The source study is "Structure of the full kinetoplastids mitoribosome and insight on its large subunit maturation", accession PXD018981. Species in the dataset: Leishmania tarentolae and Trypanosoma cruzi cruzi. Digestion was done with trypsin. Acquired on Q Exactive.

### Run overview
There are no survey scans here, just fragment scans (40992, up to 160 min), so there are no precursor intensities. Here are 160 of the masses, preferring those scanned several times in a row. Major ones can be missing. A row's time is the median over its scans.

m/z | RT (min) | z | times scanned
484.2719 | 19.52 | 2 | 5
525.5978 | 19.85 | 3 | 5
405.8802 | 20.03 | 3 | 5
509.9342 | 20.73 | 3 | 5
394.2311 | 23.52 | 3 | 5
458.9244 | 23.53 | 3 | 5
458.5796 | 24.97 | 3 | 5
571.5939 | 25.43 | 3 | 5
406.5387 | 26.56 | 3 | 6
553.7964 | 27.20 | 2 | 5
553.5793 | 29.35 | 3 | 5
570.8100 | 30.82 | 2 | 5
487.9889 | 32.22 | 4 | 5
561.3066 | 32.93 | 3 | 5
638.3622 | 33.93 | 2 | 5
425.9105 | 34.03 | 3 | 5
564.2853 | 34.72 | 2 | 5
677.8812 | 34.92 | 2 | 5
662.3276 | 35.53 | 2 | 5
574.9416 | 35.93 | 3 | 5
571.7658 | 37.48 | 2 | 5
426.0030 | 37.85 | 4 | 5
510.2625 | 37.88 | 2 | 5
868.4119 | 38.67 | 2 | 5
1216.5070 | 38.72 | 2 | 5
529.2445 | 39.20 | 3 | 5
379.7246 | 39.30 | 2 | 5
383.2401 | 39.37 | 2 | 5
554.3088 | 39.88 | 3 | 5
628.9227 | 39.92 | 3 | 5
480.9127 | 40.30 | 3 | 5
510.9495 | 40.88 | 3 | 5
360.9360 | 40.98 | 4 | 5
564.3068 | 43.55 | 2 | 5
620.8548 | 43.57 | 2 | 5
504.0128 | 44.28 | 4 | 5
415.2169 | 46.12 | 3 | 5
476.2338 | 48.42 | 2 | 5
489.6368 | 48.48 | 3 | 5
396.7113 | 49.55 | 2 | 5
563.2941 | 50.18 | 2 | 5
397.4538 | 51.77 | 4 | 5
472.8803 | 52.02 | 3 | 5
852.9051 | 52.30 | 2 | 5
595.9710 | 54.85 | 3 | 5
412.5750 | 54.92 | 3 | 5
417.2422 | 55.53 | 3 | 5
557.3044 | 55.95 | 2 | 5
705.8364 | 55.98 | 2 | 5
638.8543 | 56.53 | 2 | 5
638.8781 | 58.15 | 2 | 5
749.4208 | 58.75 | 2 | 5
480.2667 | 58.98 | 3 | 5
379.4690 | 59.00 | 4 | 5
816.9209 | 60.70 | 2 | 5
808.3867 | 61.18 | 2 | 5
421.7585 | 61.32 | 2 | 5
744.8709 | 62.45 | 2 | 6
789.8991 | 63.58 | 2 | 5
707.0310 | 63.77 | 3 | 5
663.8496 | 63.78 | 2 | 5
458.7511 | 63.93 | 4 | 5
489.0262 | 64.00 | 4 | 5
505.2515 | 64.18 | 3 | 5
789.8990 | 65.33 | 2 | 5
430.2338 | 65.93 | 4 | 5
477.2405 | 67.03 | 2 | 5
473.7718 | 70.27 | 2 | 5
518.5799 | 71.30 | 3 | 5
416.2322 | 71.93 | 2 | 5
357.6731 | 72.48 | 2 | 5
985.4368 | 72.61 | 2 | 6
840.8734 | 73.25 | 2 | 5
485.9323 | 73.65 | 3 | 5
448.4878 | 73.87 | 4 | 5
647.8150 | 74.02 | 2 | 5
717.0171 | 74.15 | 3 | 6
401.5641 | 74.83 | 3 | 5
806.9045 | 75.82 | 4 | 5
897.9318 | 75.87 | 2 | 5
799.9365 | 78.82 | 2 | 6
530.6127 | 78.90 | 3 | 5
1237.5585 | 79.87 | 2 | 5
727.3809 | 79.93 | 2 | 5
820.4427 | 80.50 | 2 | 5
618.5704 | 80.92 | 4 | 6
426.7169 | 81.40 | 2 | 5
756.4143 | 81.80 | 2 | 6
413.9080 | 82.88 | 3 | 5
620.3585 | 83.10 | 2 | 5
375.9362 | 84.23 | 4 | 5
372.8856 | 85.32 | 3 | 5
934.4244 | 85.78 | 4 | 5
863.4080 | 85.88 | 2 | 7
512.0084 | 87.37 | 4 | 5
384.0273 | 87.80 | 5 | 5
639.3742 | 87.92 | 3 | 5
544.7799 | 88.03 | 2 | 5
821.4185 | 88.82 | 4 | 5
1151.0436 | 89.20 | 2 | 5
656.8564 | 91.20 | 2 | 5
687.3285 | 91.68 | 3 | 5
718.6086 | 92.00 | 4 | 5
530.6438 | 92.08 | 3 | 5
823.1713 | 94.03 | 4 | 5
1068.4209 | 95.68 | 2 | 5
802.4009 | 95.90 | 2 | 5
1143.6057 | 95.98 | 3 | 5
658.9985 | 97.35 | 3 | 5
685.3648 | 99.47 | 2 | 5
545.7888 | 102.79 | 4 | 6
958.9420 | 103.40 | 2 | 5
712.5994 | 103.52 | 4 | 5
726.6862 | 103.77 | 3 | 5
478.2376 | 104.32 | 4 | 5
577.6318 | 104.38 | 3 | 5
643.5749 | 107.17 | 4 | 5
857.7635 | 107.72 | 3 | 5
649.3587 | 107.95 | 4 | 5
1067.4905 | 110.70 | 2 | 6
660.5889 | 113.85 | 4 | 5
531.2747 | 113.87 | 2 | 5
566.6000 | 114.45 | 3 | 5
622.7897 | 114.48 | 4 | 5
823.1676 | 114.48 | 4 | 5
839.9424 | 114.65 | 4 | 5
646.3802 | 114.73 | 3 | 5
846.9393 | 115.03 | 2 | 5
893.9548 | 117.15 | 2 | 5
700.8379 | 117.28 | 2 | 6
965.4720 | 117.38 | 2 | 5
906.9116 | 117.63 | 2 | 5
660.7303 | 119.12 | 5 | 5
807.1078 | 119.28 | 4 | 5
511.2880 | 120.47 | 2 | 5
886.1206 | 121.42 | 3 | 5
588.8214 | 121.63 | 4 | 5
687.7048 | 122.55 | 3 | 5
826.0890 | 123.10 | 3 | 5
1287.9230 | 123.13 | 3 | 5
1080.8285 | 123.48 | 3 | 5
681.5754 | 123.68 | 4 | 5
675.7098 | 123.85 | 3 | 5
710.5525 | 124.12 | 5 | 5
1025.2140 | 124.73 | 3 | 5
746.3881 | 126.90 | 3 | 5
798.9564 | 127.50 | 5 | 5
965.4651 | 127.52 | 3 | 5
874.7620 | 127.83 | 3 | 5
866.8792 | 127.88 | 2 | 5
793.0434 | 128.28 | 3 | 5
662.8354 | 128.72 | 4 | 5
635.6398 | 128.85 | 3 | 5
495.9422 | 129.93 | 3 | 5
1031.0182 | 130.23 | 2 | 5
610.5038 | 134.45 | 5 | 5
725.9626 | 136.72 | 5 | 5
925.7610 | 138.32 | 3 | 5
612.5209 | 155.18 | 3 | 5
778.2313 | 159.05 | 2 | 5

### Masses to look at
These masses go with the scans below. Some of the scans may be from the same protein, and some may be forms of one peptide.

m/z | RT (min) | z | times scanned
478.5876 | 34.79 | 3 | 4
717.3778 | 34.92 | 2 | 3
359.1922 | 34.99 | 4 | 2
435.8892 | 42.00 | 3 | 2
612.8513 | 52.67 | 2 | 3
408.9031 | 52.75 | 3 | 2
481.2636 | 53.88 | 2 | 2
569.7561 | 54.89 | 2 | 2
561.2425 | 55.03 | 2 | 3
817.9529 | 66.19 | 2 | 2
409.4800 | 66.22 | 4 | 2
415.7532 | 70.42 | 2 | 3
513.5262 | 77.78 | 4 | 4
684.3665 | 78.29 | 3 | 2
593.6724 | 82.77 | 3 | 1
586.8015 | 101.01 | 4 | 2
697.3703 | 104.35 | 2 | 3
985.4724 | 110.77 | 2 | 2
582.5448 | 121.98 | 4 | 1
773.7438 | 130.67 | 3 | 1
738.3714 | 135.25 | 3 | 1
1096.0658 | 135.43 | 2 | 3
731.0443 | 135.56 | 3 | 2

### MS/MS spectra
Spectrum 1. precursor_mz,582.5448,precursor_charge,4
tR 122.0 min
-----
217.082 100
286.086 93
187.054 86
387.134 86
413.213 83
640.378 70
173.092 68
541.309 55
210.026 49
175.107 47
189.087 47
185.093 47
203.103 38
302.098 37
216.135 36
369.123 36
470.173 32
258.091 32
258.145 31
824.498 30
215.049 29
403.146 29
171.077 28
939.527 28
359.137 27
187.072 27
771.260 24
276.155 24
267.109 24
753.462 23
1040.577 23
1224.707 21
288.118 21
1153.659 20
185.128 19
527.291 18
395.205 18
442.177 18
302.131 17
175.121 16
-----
Peptide call: C[Pyro-carbamidomethyl]AATTDADVSKALTDALVKHEK (75%)
Annotated peaks: 276.155 = y2 | 413.213 = y3 | 541.309 = y4 | 640.378 = y5 | 753.462 = y6 | 824.498 = y7 | 939.527 = y8 | 1040.577 = y9 | 1153.659 = y10 | 215.049 = b2 | 286.086 = b3 | 387.134 = b4 | 258.145 = y2-H2O | 395.205 = y3-H2O | 369.123 = b4-H2O | 470.173 = b5-H2O | 771.260 = b8-H2O | 187.054 = a2 | 258.091 = a3 | 359.137 = a4 | 173.092 = internal AT | 175.107 = internal TT-CO | 185.093 = internal TT-H2O | 185.128 = internal AL | 187.072 = internal DA | 189.087 = internal TD-CO | 203.103 = internal TT | 216.135 = internal SK | 217.082 = internal TD | 267.109 = internal HE | 288.118 = internal TDA | 302.098 = internal DAD | 403.146 = internal TDAD

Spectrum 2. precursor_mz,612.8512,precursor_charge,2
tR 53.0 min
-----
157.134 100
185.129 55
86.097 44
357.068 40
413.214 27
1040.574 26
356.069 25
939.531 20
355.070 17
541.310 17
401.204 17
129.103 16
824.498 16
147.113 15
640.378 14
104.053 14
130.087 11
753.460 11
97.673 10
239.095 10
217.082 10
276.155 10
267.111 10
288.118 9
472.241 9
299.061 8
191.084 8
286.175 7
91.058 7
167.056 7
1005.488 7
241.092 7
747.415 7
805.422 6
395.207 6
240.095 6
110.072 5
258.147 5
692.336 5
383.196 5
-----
Peptide call: ALTDALVKHEK (99%)
Annotated peaks: 147.113 = y1 | 276.155 = y2 | 413.214 = y3 | 541.310 = y4 | 640.378 = y5 | 753.460 = y6 | 824.498 = y7 | 939.531 = y8 | 1040.574 = y9 | 185.129 = b2 | 286.175 = b3 | 401.204 = b4 | 472.241 = b5 | 129.103 = y1-H2O | 130.087 = y1-NH3 | 258.147 = y2-H2O | 395.207 = y3-H2O | 383.196 = b4-H2O | 157.134 = a2 | 217.082 = internal TD | 267.111 = internal HE | 288.118 = internal TDA | 86.097 = imm(L/I) | 110.072 = imm(H)

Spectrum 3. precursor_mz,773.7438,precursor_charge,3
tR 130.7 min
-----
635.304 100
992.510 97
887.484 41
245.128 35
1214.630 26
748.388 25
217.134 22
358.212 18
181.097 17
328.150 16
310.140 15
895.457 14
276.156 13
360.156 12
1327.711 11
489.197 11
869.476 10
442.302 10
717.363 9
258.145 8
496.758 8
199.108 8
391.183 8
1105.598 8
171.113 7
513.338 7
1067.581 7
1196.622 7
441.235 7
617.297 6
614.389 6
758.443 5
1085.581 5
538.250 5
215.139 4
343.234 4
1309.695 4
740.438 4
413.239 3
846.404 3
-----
Peptide call: KTIVATGSEPTELPFLPFDEK (99%)
Annotated peaks: 276.156 = y2 | 391.183 = y3 | 538.250 = y4 | 635.304 = y5 | 748.388 = y6 | 895.457 = y7 | 992.510 = y8 | 496.758 = y8^2 | 1105.598 = y9 | 343.234 = b3 | 442.302 = b4 | 513.338 = b5 | 614.389 = b6 | 758.443 = b8 | 887.484 = b9 | 1085.581 = b11 | 1214.630 = b12 | 1327.711 = b13 | 258.145 = y2-H2O | 617.297 = y5-H2O | 869.476 = b9-H2O | 1067.581 = b11-H2O | 1196.622 = b12-H2O | 1309.695 = b13-H2O | 171.113 = internal VA | 181.097 = internal PT-H2O | 199.108 = internal PT | 215.139 = internal TI | 217.134 = internal PF-CO | 245.128 = internal PF | 310.140 = internal EPT-H2O | 328.150 = internal EPT | 358.212 = internal LPF | 360.156 = internal PFD | 441.235 = internal PTEL | 489.197 = internal PFDE | 717.363 = internal PFLPFD

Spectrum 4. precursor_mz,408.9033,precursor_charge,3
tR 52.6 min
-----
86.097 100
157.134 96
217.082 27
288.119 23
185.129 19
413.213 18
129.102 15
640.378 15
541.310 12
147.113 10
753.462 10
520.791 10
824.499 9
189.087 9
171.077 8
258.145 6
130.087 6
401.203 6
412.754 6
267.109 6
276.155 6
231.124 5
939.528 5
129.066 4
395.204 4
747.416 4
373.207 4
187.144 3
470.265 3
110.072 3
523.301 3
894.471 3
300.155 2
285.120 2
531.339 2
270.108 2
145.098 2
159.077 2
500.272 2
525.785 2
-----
Same neutral mass as scan 2, in a different charge state and at about the same time. Recurring here: scan 2's y1, y2, y3, y4, y5, y6, y7 and y8.
Peptide call: ALTDALVKHEK (99%)
Annotated peaks: 147.113 = y1 | 276.155 = y2 | 413.213 = y3 | 541.310 = y4 | 640.378 = y5 | 753.462 = y6 | 824.499 = y7 | 412.754 = y7^2 | 939.528 = y8 | 470.265 = y8^2 | 520.791 = y9^2 | 185.129 = b2 | 401.203 = b4 | 129.102 = y1-H2O | 130.087 = y1-NH3 | 258.145 = y2-H2O | 395.204 = y3-H2O | 523.301 = y4-H2O | 157.134 = a2 | 373.207 = a4 | 189.087 = internal TD-CO | 217.082 = internal TD | 267.109 = internal HE | 270.108 = internal TDA-H2O | 288.119 = internal TDA | 300.155 = internal DAL | 86.097 = imm(L/I) | 110.072 = imm(H)

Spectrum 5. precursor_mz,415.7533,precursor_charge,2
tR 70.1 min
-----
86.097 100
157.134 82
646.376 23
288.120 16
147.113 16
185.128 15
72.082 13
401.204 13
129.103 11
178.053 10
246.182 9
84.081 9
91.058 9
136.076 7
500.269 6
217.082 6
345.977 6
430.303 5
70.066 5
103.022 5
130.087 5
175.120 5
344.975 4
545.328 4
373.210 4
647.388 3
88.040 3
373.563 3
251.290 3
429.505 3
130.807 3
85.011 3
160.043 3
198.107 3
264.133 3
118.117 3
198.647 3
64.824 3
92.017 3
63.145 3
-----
Against scan 2, this peptide measures about 394.20 Da lighter. Shared peaks include that scan's b2, b4 and y1. Moved by the same mass: that scan's y5 to 246.182 (y2 here), y7 to 430.303 (y4 here), y8 to 545.328 (y5 here), y9 to 646.376 (y6 here).
Peptide call: ALTDALVK (99%)
Annotated peaks: 147.113 = y1 | 246.182 = y2 | 430.303 = y4 | 545.328 = y5 | 646.376 = y6 | 185.128 = b2 | 401.204 = b4 | 129.103 = y1-H2O | 130.087 = y1-NH3 | 157.134 = a2 | 373.210 = a4 | 217.082 = internal TD | 288.120 = internal TDA | 72.082 = imm(V) | 84.081 = imm(K-NH3) | 86.097 = imm(L/I) | 88.040 = imm(D)

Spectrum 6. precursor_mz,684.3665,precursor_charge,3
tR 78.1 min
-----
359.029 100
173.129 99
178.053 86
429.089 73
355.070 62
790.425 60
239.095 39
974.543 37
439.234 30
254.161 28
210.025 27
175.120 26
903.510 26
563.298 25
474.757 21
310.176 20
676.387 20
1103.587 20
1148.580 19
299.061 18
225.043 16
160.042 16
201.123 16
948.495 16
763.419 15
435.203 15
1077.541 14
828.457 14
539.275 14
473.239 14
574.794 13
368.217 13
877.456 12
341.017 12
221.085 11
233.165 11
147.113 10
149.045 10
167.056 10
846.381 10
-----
Peptide call: RPHTTGLNAEAINLKMER (99%)
Annotated peaks: 175.120 = y1 | 435.203 = y3 | 563.298 = y4 | 676.387 = y5 | 790.425 = y6 | 903.510 = y7 | 974.543 = y8 | 1103.587 = y9 | 254.161 = b2 | 763.419 = b7 | 877.456 = b8 | 439.234 = b8^2 | 948.495 = b9 | 474.757 = b9^2 | 1077.541 = b10 | 539.275 = b10^2 | 1148.580 = b11 | 574.794 = b11^2

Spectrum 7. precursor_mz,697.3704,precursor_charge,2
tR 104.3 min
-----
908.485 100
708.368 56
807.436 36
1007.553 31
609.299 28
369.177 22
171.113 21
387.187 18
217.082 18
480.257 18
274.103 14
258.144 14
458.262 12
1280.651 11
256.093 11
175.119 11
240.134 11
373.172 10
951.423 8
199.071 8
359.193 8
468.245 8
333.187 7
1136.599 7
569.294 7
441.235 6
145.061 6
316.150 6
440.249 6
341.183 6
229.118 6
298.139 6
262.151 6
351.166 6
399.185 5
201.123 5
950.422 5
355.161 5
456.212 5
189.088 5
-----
Peptide call: LGSEVTVVEFASR (99%)
Annotated peaks: 175.119 = y1 | 262.151 = y2 | 333.187 = y3 | 480.257 = y4 | 609.299 = y5 | 708.368 = y6 | 807.436 = y7 | 908.485 = y8 | 1007.553 = y9 | 1136.599 = y10 | 1280.651 = y12 | 171.113 = b2 | 258.144 = b3 | 387.187 = b4 | 240.134 = b3-H2O | 369.177 = b4-H2O | 468.245 = b5-H2O | 569.294 = b6-H2O | 359.193 = a4 | 145.061 = internal GS | 189.088 = internal SE-CO | 199.071 = internal SE-H2O | 201.123 = internal VT | 217.082 = internal SE | 229.118 = internal EV | 256.093 = internal GSE-H2O | 274.103 = internal GSE | 298.139 = internal SEV-H2O | 316.150 = internal SEV | 373.172 = internal GSEV

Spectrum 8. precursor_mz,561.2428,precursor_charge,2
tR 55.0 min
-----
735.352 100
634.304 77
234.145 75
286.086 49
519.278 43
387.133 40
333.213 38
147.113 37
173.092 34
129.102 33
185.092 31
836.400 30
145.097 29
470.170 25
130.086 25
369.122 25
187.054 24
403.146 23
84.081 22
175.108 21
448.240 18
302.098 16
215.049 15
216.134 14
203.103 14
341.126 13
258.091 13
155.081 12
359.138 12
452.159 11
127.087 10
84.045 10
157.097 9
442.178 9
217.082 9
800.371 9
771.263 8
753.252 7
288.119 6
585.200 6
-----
Peptide call: C[Pyro-carbamidomethyl]AATTDADVSK (75%)
Annotated peaks: 147.113 = y1 | 234.145 = y2 | 333.213 = y3 | 448.240 = y4 | 519.278 = y5 | 634.304 = y6 | 735.352 = y7 | 836.400 = y8 | 215.049 = b2 | 286.086 = b3 | 387.133 = b4 | 129.102 = y1-H2O | 130.086 = y1-NH3 | 216.134 = y2-H2O | 369.122 = b4-H2O | 470.170 = b5-H2O | 585.200 = b6-H2O | 771.263 = b8-H2O | 187.054 = a2 | 258.091 = a3 | 359.138 = a4 | 145.097 = internal AT-CO | 155.081 = internal AT-H2O | 173.092 = internal AT | 175.108 = internal TT-CO | 185.092 = internal TT-H2O | 203.103 = internal TT | 217.082 = internal TD | 288.119 = internal TDA | 302.098 = internal DAD | 403.146 = internal TDAD | 84.081 = imm(K-NH3)

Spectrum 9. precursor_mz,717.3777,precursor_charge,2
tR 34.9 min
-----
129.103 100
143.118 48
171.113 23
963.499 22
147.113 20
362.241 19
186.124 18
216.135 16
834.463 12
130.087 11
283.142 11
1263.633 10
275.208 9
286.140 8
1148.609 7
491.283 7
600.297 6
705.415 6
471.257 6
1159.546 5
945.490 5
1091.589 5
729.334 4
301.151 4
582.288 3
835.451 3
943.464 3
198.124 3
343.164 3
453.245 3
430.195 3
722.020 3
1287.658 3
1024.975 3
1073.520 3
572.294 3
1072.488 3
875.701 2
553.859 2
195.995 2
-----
Peptide call: GLDGKEETLESKK (99%)
Annotated peaks: 147.113 = y1 | 275.208 = y2 | 362.241 = y3 | 491.283 = y4 | 705.415 = y6 | 834.463 = y7 | 963.499 = y8 | 1091.589 = y9 | 1148.609 = y10 | 1263.633 = y11 | 171.113 = b2 | 286.140 = b3 | 343.164 = b4 | 471.257 = b5 | 600.297 = b6 | 729.334 = b7 | 943.464 = b9 | 1159.546 = b11 | 1287.658 = b12 | 129.103 = y1-H2O | 130.087 = y1-NH3 | 945.490 = y8-H2O | 453.245 = b5-H2O | 582.288 = b6-H2O | 143.118 = a2 | 186.124 = internal GK | 198.124 = internal SK-H2O | 216.135 = internal SK | 301.151 = internal DGK | 430.195 = internal DGKE

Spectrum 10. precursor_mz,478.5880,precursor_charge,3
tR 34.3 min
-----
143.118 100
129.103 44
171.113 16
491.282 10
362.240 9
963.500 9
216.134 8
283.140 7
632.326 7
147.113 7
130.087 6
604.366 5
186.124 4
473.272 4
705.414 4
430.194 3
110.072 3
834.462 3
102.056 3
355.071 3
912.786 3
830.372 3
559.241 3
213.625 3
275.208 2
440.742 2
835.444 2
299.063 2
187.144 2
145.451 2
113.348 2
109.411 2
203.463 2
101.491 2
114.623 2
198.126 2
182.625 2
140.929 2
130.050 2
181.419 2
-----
The same neutral mass as scan 9, at another charge. The peaks in common include scan 9's b2, y1, y2, y3, y4, y6, y7 and y8.
Peptide call: GLDGKEETLESKK (99%)
Annotated peaks: 147.113 = y1 | 275.208 = y2 | 362.240 = y3 | 491.282 = y4 | 604.366 = y5 | 705.414 = y6 | 834.462 = y7 | 963.500 = y8 | 632.326 = y11^2 | 171.113 = b2 | 129.103 = y1-H2O | 130.087 = y1-NH3 | 473.272 = y4-H2O | 143.118 = a2 | 186.124 = internal GK | 198.126 = internal SK-H2O | 216.134 = internal SK | 430.194 = internal DGKE | 102.056 = imm(E)

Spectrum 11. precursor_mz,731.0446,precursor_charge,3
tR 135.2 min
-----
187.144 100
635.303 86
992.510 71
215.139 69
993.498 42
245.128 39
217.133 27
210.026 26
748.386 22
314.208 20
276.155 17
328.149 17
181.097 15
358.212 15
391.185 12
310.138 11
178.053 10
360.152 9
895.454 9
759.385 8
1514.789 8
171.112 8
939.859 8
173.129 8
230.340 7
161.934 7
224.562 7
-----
Against scan 3, this peptide measures about 128.10 Da lighter. Shared peaks include that scan's y2, y3, y5, y6, y7 and y8. Moved by the same mass: scan 3's b3 to 215.139 (b2 here), b4 to 314.208 (b3 here), b9 to 759.385 (b8 here).
Peptide call: TIVATGSEPTELPFLPFDEK (90%)
Annotated peaks: 276.155 = y2 | 391.185 = y3 | 635.303 = y5 | 748.386 = y6 | 895.454 = y7 | 992.510 = y8 | 215.139 = b2 | 314.208 = b3 | 759.385 = b8 | 187.144 = a2 | 171.112 = internal VA | 217.133 = internal PF-CO | 245.128 = internal PF | 310.138 = internal EPT-H2O | 328.149 = internal EPT | 358.212 = internal LPF | 360.152 = internal PFD

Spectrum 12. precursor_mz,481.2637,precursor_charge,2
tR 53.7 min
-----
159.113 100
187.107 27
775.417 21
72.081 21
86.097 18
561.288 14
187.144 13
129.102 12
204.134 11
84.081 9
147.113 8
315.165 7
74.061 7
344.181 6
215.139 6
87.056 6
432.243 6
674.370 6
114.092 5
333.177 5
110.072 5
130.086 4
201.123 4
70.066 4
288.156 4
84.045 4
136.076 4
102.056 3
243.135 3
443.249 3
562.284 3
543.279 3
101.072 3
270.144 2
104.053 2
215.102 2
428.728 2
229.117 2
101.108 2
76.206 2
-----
Peptide call: SVTIEVEGK (99%)
Annotated peaks: 147.113 = y1 | 204.134 = y2 | 333.177 = y3 | 432.243 = y4 | 561.288 = y5 | 674.370 = y6 | 775.417 = y7 | 187.107 = b2 | 288.156 = b3 | 129.102 = y1-H2O | 130.086 = y1-NH3 | 315.165 = y3-H2O | 543.279 = y5-H2O | 270.144 = b3-H2O | 159.113 = a2 | 187.144 = internal TI-CO | 201.123 = internal VT | 215.139 = internal TI | 229.117 = internal EV | 243.135 = internal IE | 344.181 = internal TIE | 443.249 = internal VTIE | 72.081 = imm(V) | 74.061 = imm(T) | 84.045 = imm(E-H2O) | 84.081 = imm(K-NH3) | 86.097 = imm(L/I) | 101.108 = imm(K) | 102.056 = imm(E)

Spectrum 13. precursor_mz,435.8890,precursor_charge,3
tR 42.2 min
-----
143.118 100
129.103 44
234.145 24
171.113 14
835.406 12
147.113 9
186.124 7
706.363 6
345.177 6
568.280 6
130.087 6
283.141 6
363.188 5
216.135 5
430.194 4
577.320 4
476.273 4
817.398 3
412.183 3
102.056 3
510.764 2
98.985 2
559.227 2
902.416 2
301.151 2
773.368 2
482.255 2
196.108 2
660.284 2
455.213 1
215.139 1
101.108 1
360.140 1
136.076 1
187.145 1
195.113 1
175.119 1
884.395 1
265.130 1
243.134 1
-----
Compared with scan 9, this peptide measures about 128.10 Da lighter. The peaks in common include that scan's b2 and y1. Shifted by that mass: that scan's y3 to 234.145 (y2 here), y4 to 363.188 (y3 here), y6 to 577.320 (y5 here), y7 to 706.363 (y6 here), y8 to 835.406 (y7 here).
Peptide call: GLDGKEETLESK (99%)
Annotated peaks: 147.113 = y1 | 234.145 = y2 | 363.188 = y3 | 476.273 = y4 | 577.320 = y5 | 706.363 = y6 | 835.406 = y7 | 482.255 = y8^2 | 510.764 = y9^2 | 568.280 = y10^2 | 171.113 = b2 | 129.103 = y1-H2O | 130.087 = y1-NH3 | 216.135 = y2-H2O | 345.177 = y3-H2O | 817.398 = y7-H2O | 143.118 = a2 | 186.124 = internal GK | 187.145 = internal TL-CO | 215.139 = internal TL | 243.134 = internal LE | 301.151 = internal DGK | 360.140 = internal EET | 430.194 = internal DGKE | 101.108 = imm(K) | 102.056 = imm(E)

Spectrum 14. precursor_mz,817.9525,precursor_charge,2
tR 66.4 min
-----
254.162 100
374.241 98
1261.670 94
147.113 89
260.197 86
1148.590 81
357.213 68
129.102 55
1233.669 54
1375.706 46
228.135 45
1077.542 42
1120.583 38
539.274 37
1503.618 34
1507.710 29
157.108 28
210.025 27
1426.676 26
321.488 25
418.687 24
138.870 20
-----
Relative to scan 6, the neutral mass is about 416.19 Da lighter. The peaks in common include that scan's b2, b10, b10^2 and b11. Shifted by that mass: scan 6's y4 to 147.113 (y1 here), y5 to 260.197 (y2 here), y6 to 374.241 (y3 here).
Peptide call: RPHTTGLNAEAINLK (90%)
Annotated peaks: 147.113 = y1 | 260.197 = y2 | 374.241 = y3 | 254.162 = b2 | 1077.542 = b10 | 539.274 = b10^2 | 1148.590 = b11 | 1261.670 = b12 | 1375.706 = b13 | 129.102 = y1-H2O | 357.213 = y3-NH3 | 1120.583 = a11 | 1233.669 = a12 | 228.135 = internal LN

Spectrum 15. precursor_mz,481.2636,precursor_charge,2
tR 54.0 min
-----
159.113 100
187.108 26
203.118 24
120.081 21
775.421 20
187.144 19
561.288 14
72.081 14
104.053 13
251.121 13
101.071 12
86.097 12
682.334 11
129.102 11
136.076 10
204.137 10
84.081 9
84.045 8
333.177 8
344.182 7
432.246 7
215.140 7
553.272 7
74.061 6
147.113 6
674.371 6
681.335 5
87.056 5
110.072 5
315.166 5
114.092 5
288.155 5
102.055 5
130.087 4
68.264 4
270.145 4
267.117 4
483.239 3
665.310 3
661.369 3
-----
Same precursor as scan 12 and at about the same time. Recurring here: scan 12's b3, y1, y2, y3, y4, y5, y6 and y7.
Peptide call: SVTIEVEGK (99%)
Annotated peaks: 147.113 = y1 | 204.137 = y2 | 333.177 = y3 | 432.246 = y4 | 561.288 = y5 | 674.371 = y6 | 775.421 = y7 | 187.108 = b2 | 288.155 = b3 | 129.102 = y1-H2O | 130.087 = y1-NH3 | 315.166 = y3-H2O | 270.145 = b3-H2O | 159.113 = a2 | 187.144 = internal TI-CO | 215.140 = internal TI | 344.182 = internal TIE | 72.081 = imm(V) | 74.061 = imm(T) | 84.045 = imm(E-H2O) | 84.081 = imm(K-NH3) | 86.097 = imm(L/I) | 102.055 = imm(E)

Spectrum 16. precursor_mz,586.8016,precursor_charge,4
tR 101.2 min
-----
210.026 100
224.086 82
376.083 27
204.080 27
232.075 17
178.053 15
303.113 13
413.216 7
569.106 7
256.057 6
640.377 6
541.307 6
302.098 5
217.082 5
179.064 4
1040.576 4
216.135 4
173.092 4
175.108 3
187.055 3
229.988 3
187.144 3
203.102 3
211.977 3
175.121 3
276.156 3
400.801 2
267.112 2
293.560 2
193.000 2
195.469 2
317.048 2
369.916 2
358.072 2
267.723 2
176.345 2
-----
Relative to scan 4, this peptide measures about 1119.49 Da heavier. Recurring here: scan 4's y2, y3, y4 and y5.
Peptide call: C[Carbamidomethyl]AATTDADVSKALTDALVKHEK (90%)
Annotated peaks: 276.156 = y2 | 413.216 = y3 | 541.307 = y4 | 640.377 = y5 | 1040.576 = y9 | 232.075 = b2 | 303.113 = b3 | 204.080 = a2 | 302.098 = internal DAD

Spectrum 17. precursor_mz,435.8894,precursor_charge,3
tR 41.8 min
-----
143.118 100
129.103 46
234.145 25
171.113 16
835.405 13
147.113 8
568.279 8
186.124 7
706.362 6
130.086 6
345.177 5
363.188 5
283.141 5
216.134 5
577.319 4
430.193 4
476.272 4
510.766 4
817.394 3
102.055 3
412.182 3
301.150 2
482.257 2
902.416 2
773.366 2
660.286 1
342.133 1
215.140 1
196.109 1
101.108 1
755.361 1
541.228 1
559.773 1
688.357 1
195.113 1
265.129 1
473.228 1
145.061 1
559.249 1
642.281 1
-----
The same precursor as scan 13 and at about the same time. The peaks in common include that scan's y3, y4, y5, y6, y7, y8^2, y9^2 and y10^2.
Peptide call: GLDGKEETLESK (99%)
Annotated peaks: 147.113 = y1 | 234.145 = y2 | 363.188 = y3 | 476.272 = y4 | 577.319 = y5 | 706.362 = y6 | 835.405 = y7 | 482.257 = y8^2 | 510.766 = y9^2 | 568.279 = y10^2 | 171.113 = b2 | 129.103 = y1-H2O | 130.086 = y1-NH3 | 216.134 = y2-H2O | 345.177 = y3-H2O | 688.357 = y6-H2O | 817.394 = y7-H2O | 143.118 = a2 | 186.124 = internal GK | 215.140 = internal TL | 301.150 = internal DGK | 430.193 = internal DGKE | 473.228 = internal EETL | 101.108 = imm(K) | 102.055 = imm(E)

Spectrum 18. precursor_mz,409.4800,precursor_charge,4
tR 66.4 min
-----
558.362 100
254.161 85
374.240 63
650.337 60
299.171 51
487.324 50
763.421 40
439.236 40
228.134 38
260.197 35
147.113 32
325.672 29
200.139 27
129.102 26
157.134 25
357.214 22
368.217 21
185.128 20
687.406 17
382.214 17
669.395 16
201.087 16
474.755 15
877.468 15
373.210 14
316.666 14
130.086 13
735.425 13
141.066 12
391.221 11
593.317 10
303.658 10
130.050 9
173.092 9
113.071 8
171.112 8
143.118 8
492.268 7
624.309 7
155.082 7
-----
Same neutral mass as scan 14, at another charge and at about the same time. Recurring here: scan 14's b2, y1, y2 and y3.
Peptide call: RPHTTGLNAEAINLK (99%)
Annotated peaks: 147.113 = y1 | 260.197 = y2 | 374.240 = y3 | 487.324 = y4 | 558.362 = y5 | 687.406 = y6 | 254.161 = b2 | 391.221 = b3 | 492.268 = b4 | 593.317 = b5 | 650.337 = b6 | 325.672 = b6^2 | 763.421 = b7 | 382.214 = b7^2 | 877.468 = b8 | 439.236 = b8^2 | 474.755 = b9^2 | 129.102 = y1-H2O | 130.086 = y1-NH3 | 357.214 = y3-NH3 | 669.395 = y6-H2O | 373.210 = b3-H2O | 316.666 = b6-H2O^2 | 735.425 = a7 | 143.118 = internal GL-CO | 157.134 = internal AI-CO | 171.112 = internal GL | 173.092 = internal AE-CO | 185.128 = internal AI | 200.139 = internal LN-CO | 201.087 = internal AE | 228.134 = internal LN | 299.171 = internal LNA

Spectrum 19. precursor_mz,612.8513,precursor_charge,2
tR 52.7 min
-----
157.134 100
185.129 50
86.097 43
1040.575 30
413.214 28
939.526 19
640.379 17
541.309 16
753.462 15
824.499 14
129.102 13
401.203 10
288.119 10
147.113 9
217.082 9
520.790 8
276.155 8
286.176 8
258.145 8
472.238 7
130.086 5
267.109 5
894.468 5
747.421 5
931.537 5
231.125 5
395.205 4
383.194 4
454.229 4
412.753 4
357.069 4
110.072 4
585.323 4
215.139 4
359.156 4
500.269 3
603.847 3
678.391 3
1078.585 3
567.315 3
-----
Same neutral mass as scan 4, in a different charge state and at about the same time. Shared peaks include scan 4's y3, y4, y5, y6, y7, y7^2, y8 and y9^2.
Peptide call: ALTDALVKHEK (99%)
Annotated peaks: 147.113 = y1 | 276.155 = y2 | 413.214 = y3 | 541.309 = y4 | 640.379 = y5 | 753.462 = y6 | 824.499 = y7 | 412.753 = y7^2 | 939.526 = y8 | 1040.575 = y9 | 520.790 = y9^2 | 185.129 = b2 | 286.176 = b3 | 401.203 = b4 | 472.238 = b5 | 585.323 = b6 | 1078.585 = b10 | 129.102 = y1-H2O | 130.086 = y1-NH3 | 258.145 = y2-H2O | 395.205 = y3-H2O | 383.194 = b4-H2O | 454.229 = b5-H2O | 567.315 = b6-H2O | 931.537 = b9-H2O | 157.134 = a2 | 603.847 = parent-H2O^2 | 215.139 = internal LT | 217.082 = internal TD | 267.109 = internal HE | 288.119 = internal TDA | 86.097 = imm(L/I) | 110.072 = imm(H)

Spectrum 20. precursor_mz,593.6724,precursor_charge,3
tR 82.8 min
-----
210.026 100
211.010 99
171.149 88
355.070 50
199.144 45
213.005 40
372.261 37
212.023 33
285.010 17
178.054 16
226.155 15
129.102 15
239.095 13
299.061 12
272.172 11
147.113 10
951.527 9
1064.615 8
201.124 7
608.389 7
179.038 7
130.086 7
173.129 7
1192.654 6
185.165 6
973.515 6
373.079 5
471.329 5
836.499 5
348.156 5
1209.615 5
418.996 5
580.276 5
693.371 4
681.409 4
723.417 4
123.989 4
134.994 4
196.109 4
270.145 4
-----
Peptide call: VVLSSTGALDLDHVPKK (99%)
Annotated peaks: 147.113 = y1 | 372.261 = y3 | 471.329 = y4 | 608.389 = y5 | 723.417 = y6 | 836.499 = y7 | 951.527 = y8 | 1064.615 = y9 | 199.144 = b2 | 129.102 = y1-H2O | 130.086 = y1-NH3 | 171.149 = a2

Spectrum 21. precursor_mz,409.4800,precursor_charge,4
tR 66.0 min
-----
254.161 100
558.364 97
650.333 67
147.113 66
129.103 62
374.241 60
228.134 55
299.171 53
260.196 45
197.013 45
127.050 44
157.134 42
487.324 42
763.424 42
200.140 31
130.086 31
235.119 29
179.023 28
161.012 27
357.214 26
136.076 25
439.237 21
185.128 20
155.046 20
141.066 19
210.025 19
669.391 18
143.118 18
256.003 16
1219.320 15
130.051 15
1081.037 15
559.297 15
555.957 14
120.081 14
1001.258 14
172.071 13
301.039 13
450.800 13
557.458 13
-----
Same precursor as scan 18 and at about the same time. Shared peaks include that scan's b6, b7, b8^2, y1, y2, y3, y4 and y5.
Peptide call: RPHTTGLNAEAINLK (99%)
Annotated peaks: 147.113 = y1 | 260.196 = y2 | 374.241 = y3 | 487.324 = y4 | 558.364 = y5 | 254.161 = b2 | 650.333 = b6 | 763.424 = b7 | 439.237 = b8^2 | 129.103 = y1-H2O | 130.086 = y1-NH3 | 357.214 = y3-NH3 | 669.391 = y6-H2O | 157.134 = internal AI-CO | 185.128 = internal AI | 200.140 = internal LN-CO | 228.134 = internal LN | 235.119 = internal PH | 299.171 = internal LNA

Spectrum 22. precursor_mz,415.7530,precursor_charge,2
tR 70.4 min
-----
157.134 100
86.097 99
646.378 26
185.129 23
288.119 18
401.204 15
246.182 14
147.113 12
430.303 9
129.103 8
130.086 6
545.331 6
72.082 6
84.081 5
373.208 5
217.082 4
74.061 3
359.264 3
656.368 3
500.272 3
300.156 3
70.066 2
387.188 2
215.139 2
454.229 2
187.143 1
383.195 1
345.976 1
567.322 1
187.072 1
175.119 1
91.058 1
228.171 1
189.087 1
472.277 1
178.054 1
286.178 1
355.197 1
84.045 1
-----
Same precursor as scan 5 and at about the same time. Recurring here: that scan's b2, b4, y1, y2, y4, y5 and y6.
Peptide call: ALTDALVK (99%)
Annotated peaks: 147.113 = y1 | 246.182 = y2 | 359.264 = y3 | 430.303 = y4 | 545.331 = y5 | 646.378 = y6 | 185.129 = b2 | 286.178 = b3 | 401.204 = b4 | 129.103 = y1-H2O | 130.086 = y1-NH3 | 228.171 = y2-H2O | 383.195 = b4-H2O | 454.229 = b5-H2O | 157.134 = a2 | 373.208 = a4 | 187.072 = internal DA | 187.143 = internal LT-CO | 189.087 = internal TD-CO | 215.139 = internal LT | 217.082 = internal TD | 288.119 = internal TDA | 300.156 = internal DAL | 72.082 = imm(V) | 74.061 = imm(T) | 84.081 = imm(K-NH3) | 86.097 = imm(L/I)

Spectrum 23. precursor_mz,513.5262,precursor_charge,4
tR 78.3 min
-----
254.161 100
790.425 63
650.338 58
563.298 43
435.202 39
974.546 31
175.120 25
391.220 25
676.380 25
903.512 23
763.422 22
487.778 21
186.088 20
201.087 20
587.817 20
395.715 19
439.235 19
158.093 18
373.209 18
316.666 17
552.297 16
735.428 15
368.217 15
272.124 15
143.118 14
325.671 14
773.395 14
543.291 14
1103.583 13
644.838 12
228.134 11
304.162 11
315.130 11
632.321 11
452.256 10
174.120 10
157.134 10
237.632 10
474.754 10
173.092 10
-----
Same neutral mass as scan 6, in a different charge state and at about the same time. The peaks in common include scan 6's y1, y3, y4, y5, y6, y7, y8 and y9.
Peptide call: RPHTTGLNAEAINLKMER (99%)
Annotated peaks: 175.120 = y1 | 304.162 = y2 | 435.202 = y3 | 563.298 = y4 | 676.380 = y5 | 790.425 = y6 | 395.715 = y6^2 | 903.512 = y7 | 452.256 = y7^2 | 974.546 = y8 | 487.778 = y8^2 | 1103.583 = y9 | 552.297 = y9^2 | 587.817 = y10^2 | 644.838 = y11^2 | 254.161 = b2 | 391.220 = b3 | 650.338 = b6 | 325.671 = b6^2 | 763.422 = b7 | 439.235 = b8^2 | 474.754 = b9^2 | 158.093 = y1-NH3 | 773.395 = y6-NH3 | 543.291 = y9-H2O^2 | 373.209 = b3-H2O | 237.632 = b4-H2O^2 | 316.666 = b6-H2O^2 | 735.428 = a7 | 173.092 = internal AE-CO | 186.088 = internal NA | 201.087 = internal AE | 228.134 = internal LN | 272.124 = internal AEA | 315.130 = internal NAE

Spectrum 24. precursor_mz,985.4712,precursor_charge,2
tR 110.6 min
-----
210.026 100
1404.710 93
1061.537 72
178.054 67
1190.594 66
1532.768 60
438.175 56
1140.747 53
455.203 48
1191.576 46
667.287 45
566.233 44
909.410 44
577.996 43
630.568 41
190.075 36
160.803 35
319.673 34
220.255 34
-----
Peptide call: DGQHQTLEADALLC[Carbamidomethyl]SVGR (90%)
Annotated peaks: 1061.537 = y10 | 1190.594 = y11 | 1404.710 = y13 | 1532.768 = y14 | 438.175 = b4 | 566.233 = b5 | 667.287 = b6 | 909.410 = b8

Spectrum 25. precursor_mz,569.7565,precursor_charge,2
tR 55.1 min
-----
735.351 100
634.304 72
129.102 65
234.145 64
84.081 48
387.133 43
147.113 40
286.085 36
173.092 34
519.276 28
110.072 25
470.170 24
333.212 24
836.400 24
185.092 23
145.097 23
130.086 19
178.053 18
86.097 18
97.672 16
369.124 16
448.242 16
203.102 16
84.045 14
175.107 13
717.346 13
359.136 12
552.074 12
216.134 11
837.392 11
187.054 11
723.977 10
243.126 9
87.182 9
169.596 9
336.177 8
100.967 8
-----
Peptide call: C[Carbamidomethyl]AATTDADVSK (99%)
Annotated peaks: 147.113 = y1 | 234.145 = y2 | 333.212 = y3 | 448.242 = y4 | 519.276 = y5 | 634.304 = y6 | 735.351 = y7 | 836.400 = y8 | 129.102 = y1-H2O | 130.086 = y1-NH3 | 216.134 = y2-H2O | 717.346 = y7-H2O | 145.097 = internal AT-CO | 173.092 = internal AT | 175.107 = internal TT-CO | 185.092 = internal TT-H2O | 203.102 = internal TT | 84.081 = imm(K-NH3)

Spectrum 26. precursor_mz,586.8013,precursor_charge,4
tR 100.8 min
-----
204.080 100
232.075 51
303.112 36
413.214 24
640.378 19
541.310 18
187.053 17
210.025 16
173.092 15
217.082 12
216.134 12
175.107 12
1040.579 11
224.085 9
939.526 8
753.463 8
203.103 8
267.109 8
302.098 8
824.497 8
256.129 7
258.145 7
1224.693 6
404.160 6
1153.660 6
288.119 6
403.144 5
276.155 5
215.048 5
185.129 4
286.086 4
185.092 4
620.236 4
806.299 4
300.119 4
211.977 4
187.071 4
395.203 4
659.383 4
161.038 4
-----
The same precursor as scan 16 and at about the same time. The peaks in common include scan 16's b2, b3, y2, y3, y4, y5 and y9.
Peptide call: C[Carbamidomethyl]AATTDADVSKALTDALVKHEK (99%)
Annotated peaks: 276.155 = y2 | 413.214 = y3 | 541.310 = y4 | 640.378 = y5 | 753.463 = y6 | 824.497 = y7 | 939.526 = y8 | 1040.579 = y9 | 1153.660 = y10 | 1224.693 = y11 | 232.075 = b2 | 303.112 = b3 | 404.160 = b4 | 620.236 = b6 | 806.299 = b8 | 258.145 = y2-H2O | 395.203 = y3-H2O | 204.080 = a2 | 173.092 = internal AT | 175.107 = internal TT-CO | 185.092 = internal TT-H2O | 185.129 = internal AL | 187.071 = internal DA | 203.103 = internal TT | 216.134 = internal SK | 217.082 = internal TD | 267.109 = internal HE | 288.119 = internal TDA | 302.098 = internal DAD | 403.144 = internal TDAD

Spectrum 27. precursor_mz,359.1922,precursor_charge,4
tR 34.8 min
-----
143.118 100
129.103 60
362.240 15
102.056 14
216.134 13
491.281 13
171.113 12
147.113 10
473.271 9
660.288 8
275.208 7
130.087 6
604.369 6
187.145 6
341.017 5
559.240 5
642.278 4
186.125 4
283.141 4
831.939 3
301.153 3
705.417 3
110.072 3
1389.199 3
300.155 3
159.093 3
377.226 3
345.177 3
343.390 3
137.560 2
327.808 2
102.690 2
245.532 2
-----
The same neutral mass as scan 9, at another charge and at about the same time. The peaks in common include that scan's b2, y1, y2, y3, y4 and y6.
Peptide call: GLDGKEETLESKK (99%)
Annotated peaks: 147.113 = y1 | 275.208 = y2 | 362.240 = y3 | 491.281 = y4 | 604.369 = y5 | 705.417 = y6 | 171.113 = b2 | 129.103 = y1-H2O | 130.087 = y1-NH3 | 473.271 = y4-H2O | 143.118 = a2 | 186.125 = internal GK | 216.134 = internal SK | 301.153 = internal DGK | 345.177 = internal ESK | 102.056 = imm(E)

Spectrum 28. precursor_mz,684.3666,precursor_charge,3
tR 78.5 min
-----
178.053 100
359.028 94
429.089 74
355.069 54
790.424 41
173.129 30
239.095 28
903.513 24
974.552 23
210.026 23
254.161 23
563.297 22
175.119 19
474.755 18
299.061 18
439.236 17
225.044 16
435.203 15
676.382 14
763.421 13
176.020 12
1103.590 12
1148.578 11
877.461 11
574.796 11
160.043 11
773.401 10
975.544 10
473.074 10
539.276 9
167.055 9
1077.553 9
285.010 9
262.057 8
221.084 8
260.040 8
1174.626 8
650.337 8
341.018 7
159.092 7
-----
The same precursor as scan 6 and at about the same time. Shared peaks include that scan's y1, y3, y4, y5, y6, y7, y8 and y9.
Peptide call: RPHTTGLNAEAINLKMER (99%)
Annotated peaks: 175.119 = y1 | 435.203 = y3 | 563.297 = y4 | 676.382 = y5 | 790.424 = y6 | 903.513 = y7 | 974.552 = y8 | 1103.590 = y9 | 1174.626 = y10 | 254.161 = b2 | 650.337 = b6 | 763.421 = b7 | 877.461 = b8 | 439.236 = b8^2 | 474.755 = b9^2 | 1077.553 = b10 | 539.276 = b10^2 | 1148.578 = b11 | 574.796 = b11^2 | 773.401 = y6-NH3

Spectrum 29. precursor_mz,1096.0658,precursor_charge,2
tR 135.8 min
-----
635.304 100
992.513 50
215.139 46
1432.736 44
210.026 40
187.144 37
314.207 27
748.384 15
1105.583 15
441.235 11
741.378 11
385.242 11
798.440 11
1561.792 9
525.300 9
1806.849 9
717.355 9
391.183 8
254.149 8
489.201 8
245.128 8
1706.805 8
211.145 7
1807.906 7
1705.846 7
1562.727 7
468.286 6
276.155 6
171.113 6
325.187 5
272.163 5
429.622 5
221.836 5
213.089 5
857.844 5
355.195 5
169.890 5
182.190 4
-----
The same neutral mass as scan 11, at another charge. Recurring here: scan 11's b2, b3, y2, y3, y5, y6 and y8.
Peptide call: TIVATGSEPTELPFLPFDEK (99%)
Annotated peaks: 276.155 = y2 | 391.183 = y3 | 635.304 = y5 | 748.384 = y6 | 992.513 = y8 | 1105.583 = y9 | 1432.736 = y12 | 1561.792 = y13 | 1705.846 = y15 | 1806.849 = y16 | 215.139 = b2 | 314.207 = b3 | 385.242 = b4 | 468.286 = b5-H2O | 525.300 = b6-H2O | 741.378 = b8-H2O | 187.144 = a2 | 171.113 = internal VA | 211.145 = internal LP | 245.128 = internal PF | 254.149 = internal VAT-H2O | 272.163 = internal VAT | 441.235 = internal PTEL | 489.201 = internal PFDE

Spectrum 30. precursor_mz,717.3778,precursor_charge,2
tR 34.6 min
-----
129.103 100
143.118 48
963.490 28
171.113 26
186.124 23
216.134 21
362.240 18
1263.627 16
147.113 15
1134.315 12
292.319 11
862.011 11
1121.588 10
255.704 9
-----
Same precursor as scan 9 and at about the same time. Shared peaks include that scan's b2, y1, y3, y8 and y11.
Peptide call: GLDGKEETLESKK (90%)
Annotated peaks: 147.113 = y1 | 362.240 = y3 | 963.490 = y8 | 1263.627 = y11 | 171.113 = b2 | 129.103 = y1-H2O | 143.118 = a2 | 186.124 = internal GK | 216.134 = internal SK

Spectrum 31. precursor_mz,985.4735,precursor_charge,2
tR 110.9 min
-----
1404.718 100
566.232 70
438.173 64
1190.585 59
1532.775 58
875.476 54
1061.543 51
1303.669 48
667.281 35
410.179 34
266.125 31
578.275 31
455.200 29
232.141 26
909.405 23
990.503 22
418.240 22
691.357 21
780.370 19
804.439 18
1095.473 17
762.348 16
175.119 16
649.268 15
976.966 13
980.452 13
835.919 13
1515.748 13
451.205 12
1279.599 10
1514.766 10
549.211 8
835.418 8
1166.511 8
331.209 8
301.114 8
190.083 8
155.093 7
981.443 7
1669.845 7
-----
Same precursor as scan 24 and at about the same time. The peaks in common include scan 24's b4, b5, b6, b8, y10, y11, y13 and y14.
Peptide call: DGQHQTLEADALLC[Carbamidomethyl]SVGR (99%)
Annotated peaks: 175.119 = y1 | 232.141 = y2 | 331.209 = y3 | 418.240 = y4 | 578.275 = y5 | 691.357 = y6 | 804.439 = y7 | 875.476 = y8 | 990.503 = y9 | 1061.543 = y10 | 1190.585 = y11 | 1303.669 = y12 | 1404.718 = y13 | 1532.775 = y14 | 1669.845 = y15 | 835.418 = y15^2 | 301.114 = b3 | 438.173 = b4 | 566.232 = b5 | 667.281 = b6 | 780.370 = b7 | 909.405 = b8 | 980.452 = b9 | 1095.473 = b10 | 1166.511 = b11 | 1279.599 = b12 | 1514.766 = y14-H2O | 1515.748 = y14-NH3 | 549.211 = b5-NH3 | 649.268 = b6-H2O | 762.348 = b7-H2O | 410.179 = a4 | 976.966 = parent-NH3^2 | 266.125 = internal QH | 451.205 = internal GQHQ | 835.919 = y15^2 M+1

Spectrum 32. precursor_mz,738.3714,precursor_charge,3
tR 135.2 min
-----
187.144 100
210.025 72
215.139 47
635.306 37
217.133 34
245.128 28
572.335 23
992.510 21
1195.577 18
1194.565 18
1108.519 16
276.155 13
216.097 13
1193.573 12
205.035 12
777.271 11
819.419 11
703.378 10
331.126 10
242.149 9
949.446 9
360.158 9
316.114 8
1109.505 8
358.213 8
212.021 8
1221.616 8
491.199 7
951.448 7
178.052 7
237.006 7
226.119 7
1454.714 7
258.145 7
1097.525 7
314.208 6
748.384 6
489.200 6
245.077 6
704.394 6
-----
Peptide call: TIVATGSEPTELPFLPFDEK and a sodium ion in place of a proton (+21.982 Da), position not fixed by the fragments (40%)
Annotated peaks: 276.155 = y2 | 635.306 = y5 | 748.384 = y6 | 992.510 = y8 | 1454.714 = y12 | 215.139 = b2 | 314.208 = b3 | 1108.519 = b11 | 1221.616 = b12 | 258.145 = y2-H2O | 187.144 = a2 | 217.133 = internal PF-CO | 245.077 = internal DE | 245.128 = internal PF | 358.213 = internal LPF | 360.158 = internal PFD | 489.200 = internal PFDE

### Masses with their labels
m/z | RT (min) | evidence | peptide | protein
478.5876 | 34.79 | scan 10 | GLDGKEETLESKK | Dihydrolipoyl dehydrogenase (A0A640KRD1)
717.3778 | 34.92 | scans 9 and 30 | GLDGKEETLESKK | Dihydrolipoyl dehydrogenase (A0A640KRD1)
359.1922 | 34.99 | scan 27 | GLDGKEETLESKK | Dihydrolipoyl dehydrogenase (A0A640KRD1)
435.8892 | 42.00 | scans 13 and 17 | GLDGKEETLESK | Dihydrolipoyl dehydrogenase (A0A640KRD1)
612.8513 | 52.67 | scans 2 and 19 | ALTDALVKHEK | Dihydrolipoyl dehydrogenase (A0A640KRD1)
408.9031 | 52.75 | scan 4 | ALTDALVKHEK | Dihydrolipoyl dehydrogenase (A0A640KRD1)
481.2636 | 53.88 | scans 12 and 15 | SVTIEVEGK | Dihydrolipoyl dehydrogenase (A0A640KRD1)
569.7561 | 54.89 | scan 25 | C[Carbamidomethyl]AATTDADVSK | Dihydrolipoyl dehydrogenase (A0A640KRD1)
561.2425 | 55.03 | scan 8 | C[Pyro-carbamidomethyl]AATTDADVSK (uncertain) | Dihydrolipoyl dehydrogenase (A0A640KRD1), if the peptide is right
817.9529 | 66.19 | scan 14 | RPHTTGLNAEAINLK | Dihydrolipoyl dehydrogenase (A0A640KRD1)
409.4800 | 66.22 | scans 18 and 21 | RPHTTGLNAEAINLK | Dihydrolipoyl dehydrogenase (A0A640KRD1)
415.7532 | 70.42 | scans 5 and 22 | ALTDALVK | Dihydrolipoyl dehydrogenase (A0A640KRD1)
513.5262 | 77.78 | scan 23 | RPHTTGLNAEAINLKMER | Dihydrolipoyl dehydrogenase (A0A640KRD1)
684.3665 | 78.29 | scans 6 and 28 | RPHTTGLNAEAINLKMER | Dihydrolipoyl dehydrogenase (A0A640KRD1)
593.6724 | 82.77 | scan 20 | VVLSSTGALDLDHVPKK | Dihydrolipoyl dehydrogenase (A0A640KRD1)
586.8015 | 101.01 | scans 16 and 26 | C[Carbamidomethyl]AATTDADVSKALTDALVKHEK | Dihydrolipoyl dehydrogenase (A0A640KRD1)
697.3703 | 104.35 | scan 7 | LGSEVTVVEFASR | Dihydrolipoyl dehydrogenase (A0A640KRD1)
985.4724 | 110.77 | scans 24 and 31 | DGQHQTLEADALLC[Carbamidomethyl]SVGR | Dihydrolipoyl dehydrogenase (A0A640KRD1)
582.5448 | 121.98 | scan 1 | C[Pyro-carbamidomethyl]AATTDADVSKALTDALVKHEK (uncertain) | Dihydrolipoyl dehydrogenase (A0A640KRD1), if the peptide is right
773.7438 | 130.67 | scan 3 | KTIVATGSEPTELPFLPFDEK | Dihydrolipoyl dehydrogenase (A0A640KRD1)
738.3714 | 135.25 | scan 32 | TIVATGSEPTELPFLPFDEK, carrying a sodium ion in place of a proton (+21.982 Da) at an undetermined site (only a guess) | Dihydrolipoyl dehydrogenase (A0A640KRD1), if the peptide is right
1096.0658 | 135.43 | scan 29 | TIVATGSEPTELPFLPFDEK | Dihydrolipoyl dehydrogenase (A0A640KRD1)
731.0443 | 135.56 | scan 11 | TIVATGSEPTELPFLPFDEK | Dihydrolipoyl dehydrogenase (A0A640KRD1)

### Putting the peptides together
- Scans 2, 3, 4, 5, 6, 7, 9, 10, 11, 12, 13, 14, 15, 16, 17, 18, 19, 20, 21, 22, 23, 24, 25, 26, 27, 28, 29, 30 and 31: 14 peptides of Dihydrolipoyl dehydrogenase (LtaPh_3235200, A0A640KRD1). These scans cover residues 136-185, 205-239 and 257-301 of its 476 residues. Scans 1, 8 and 32 may belong here too.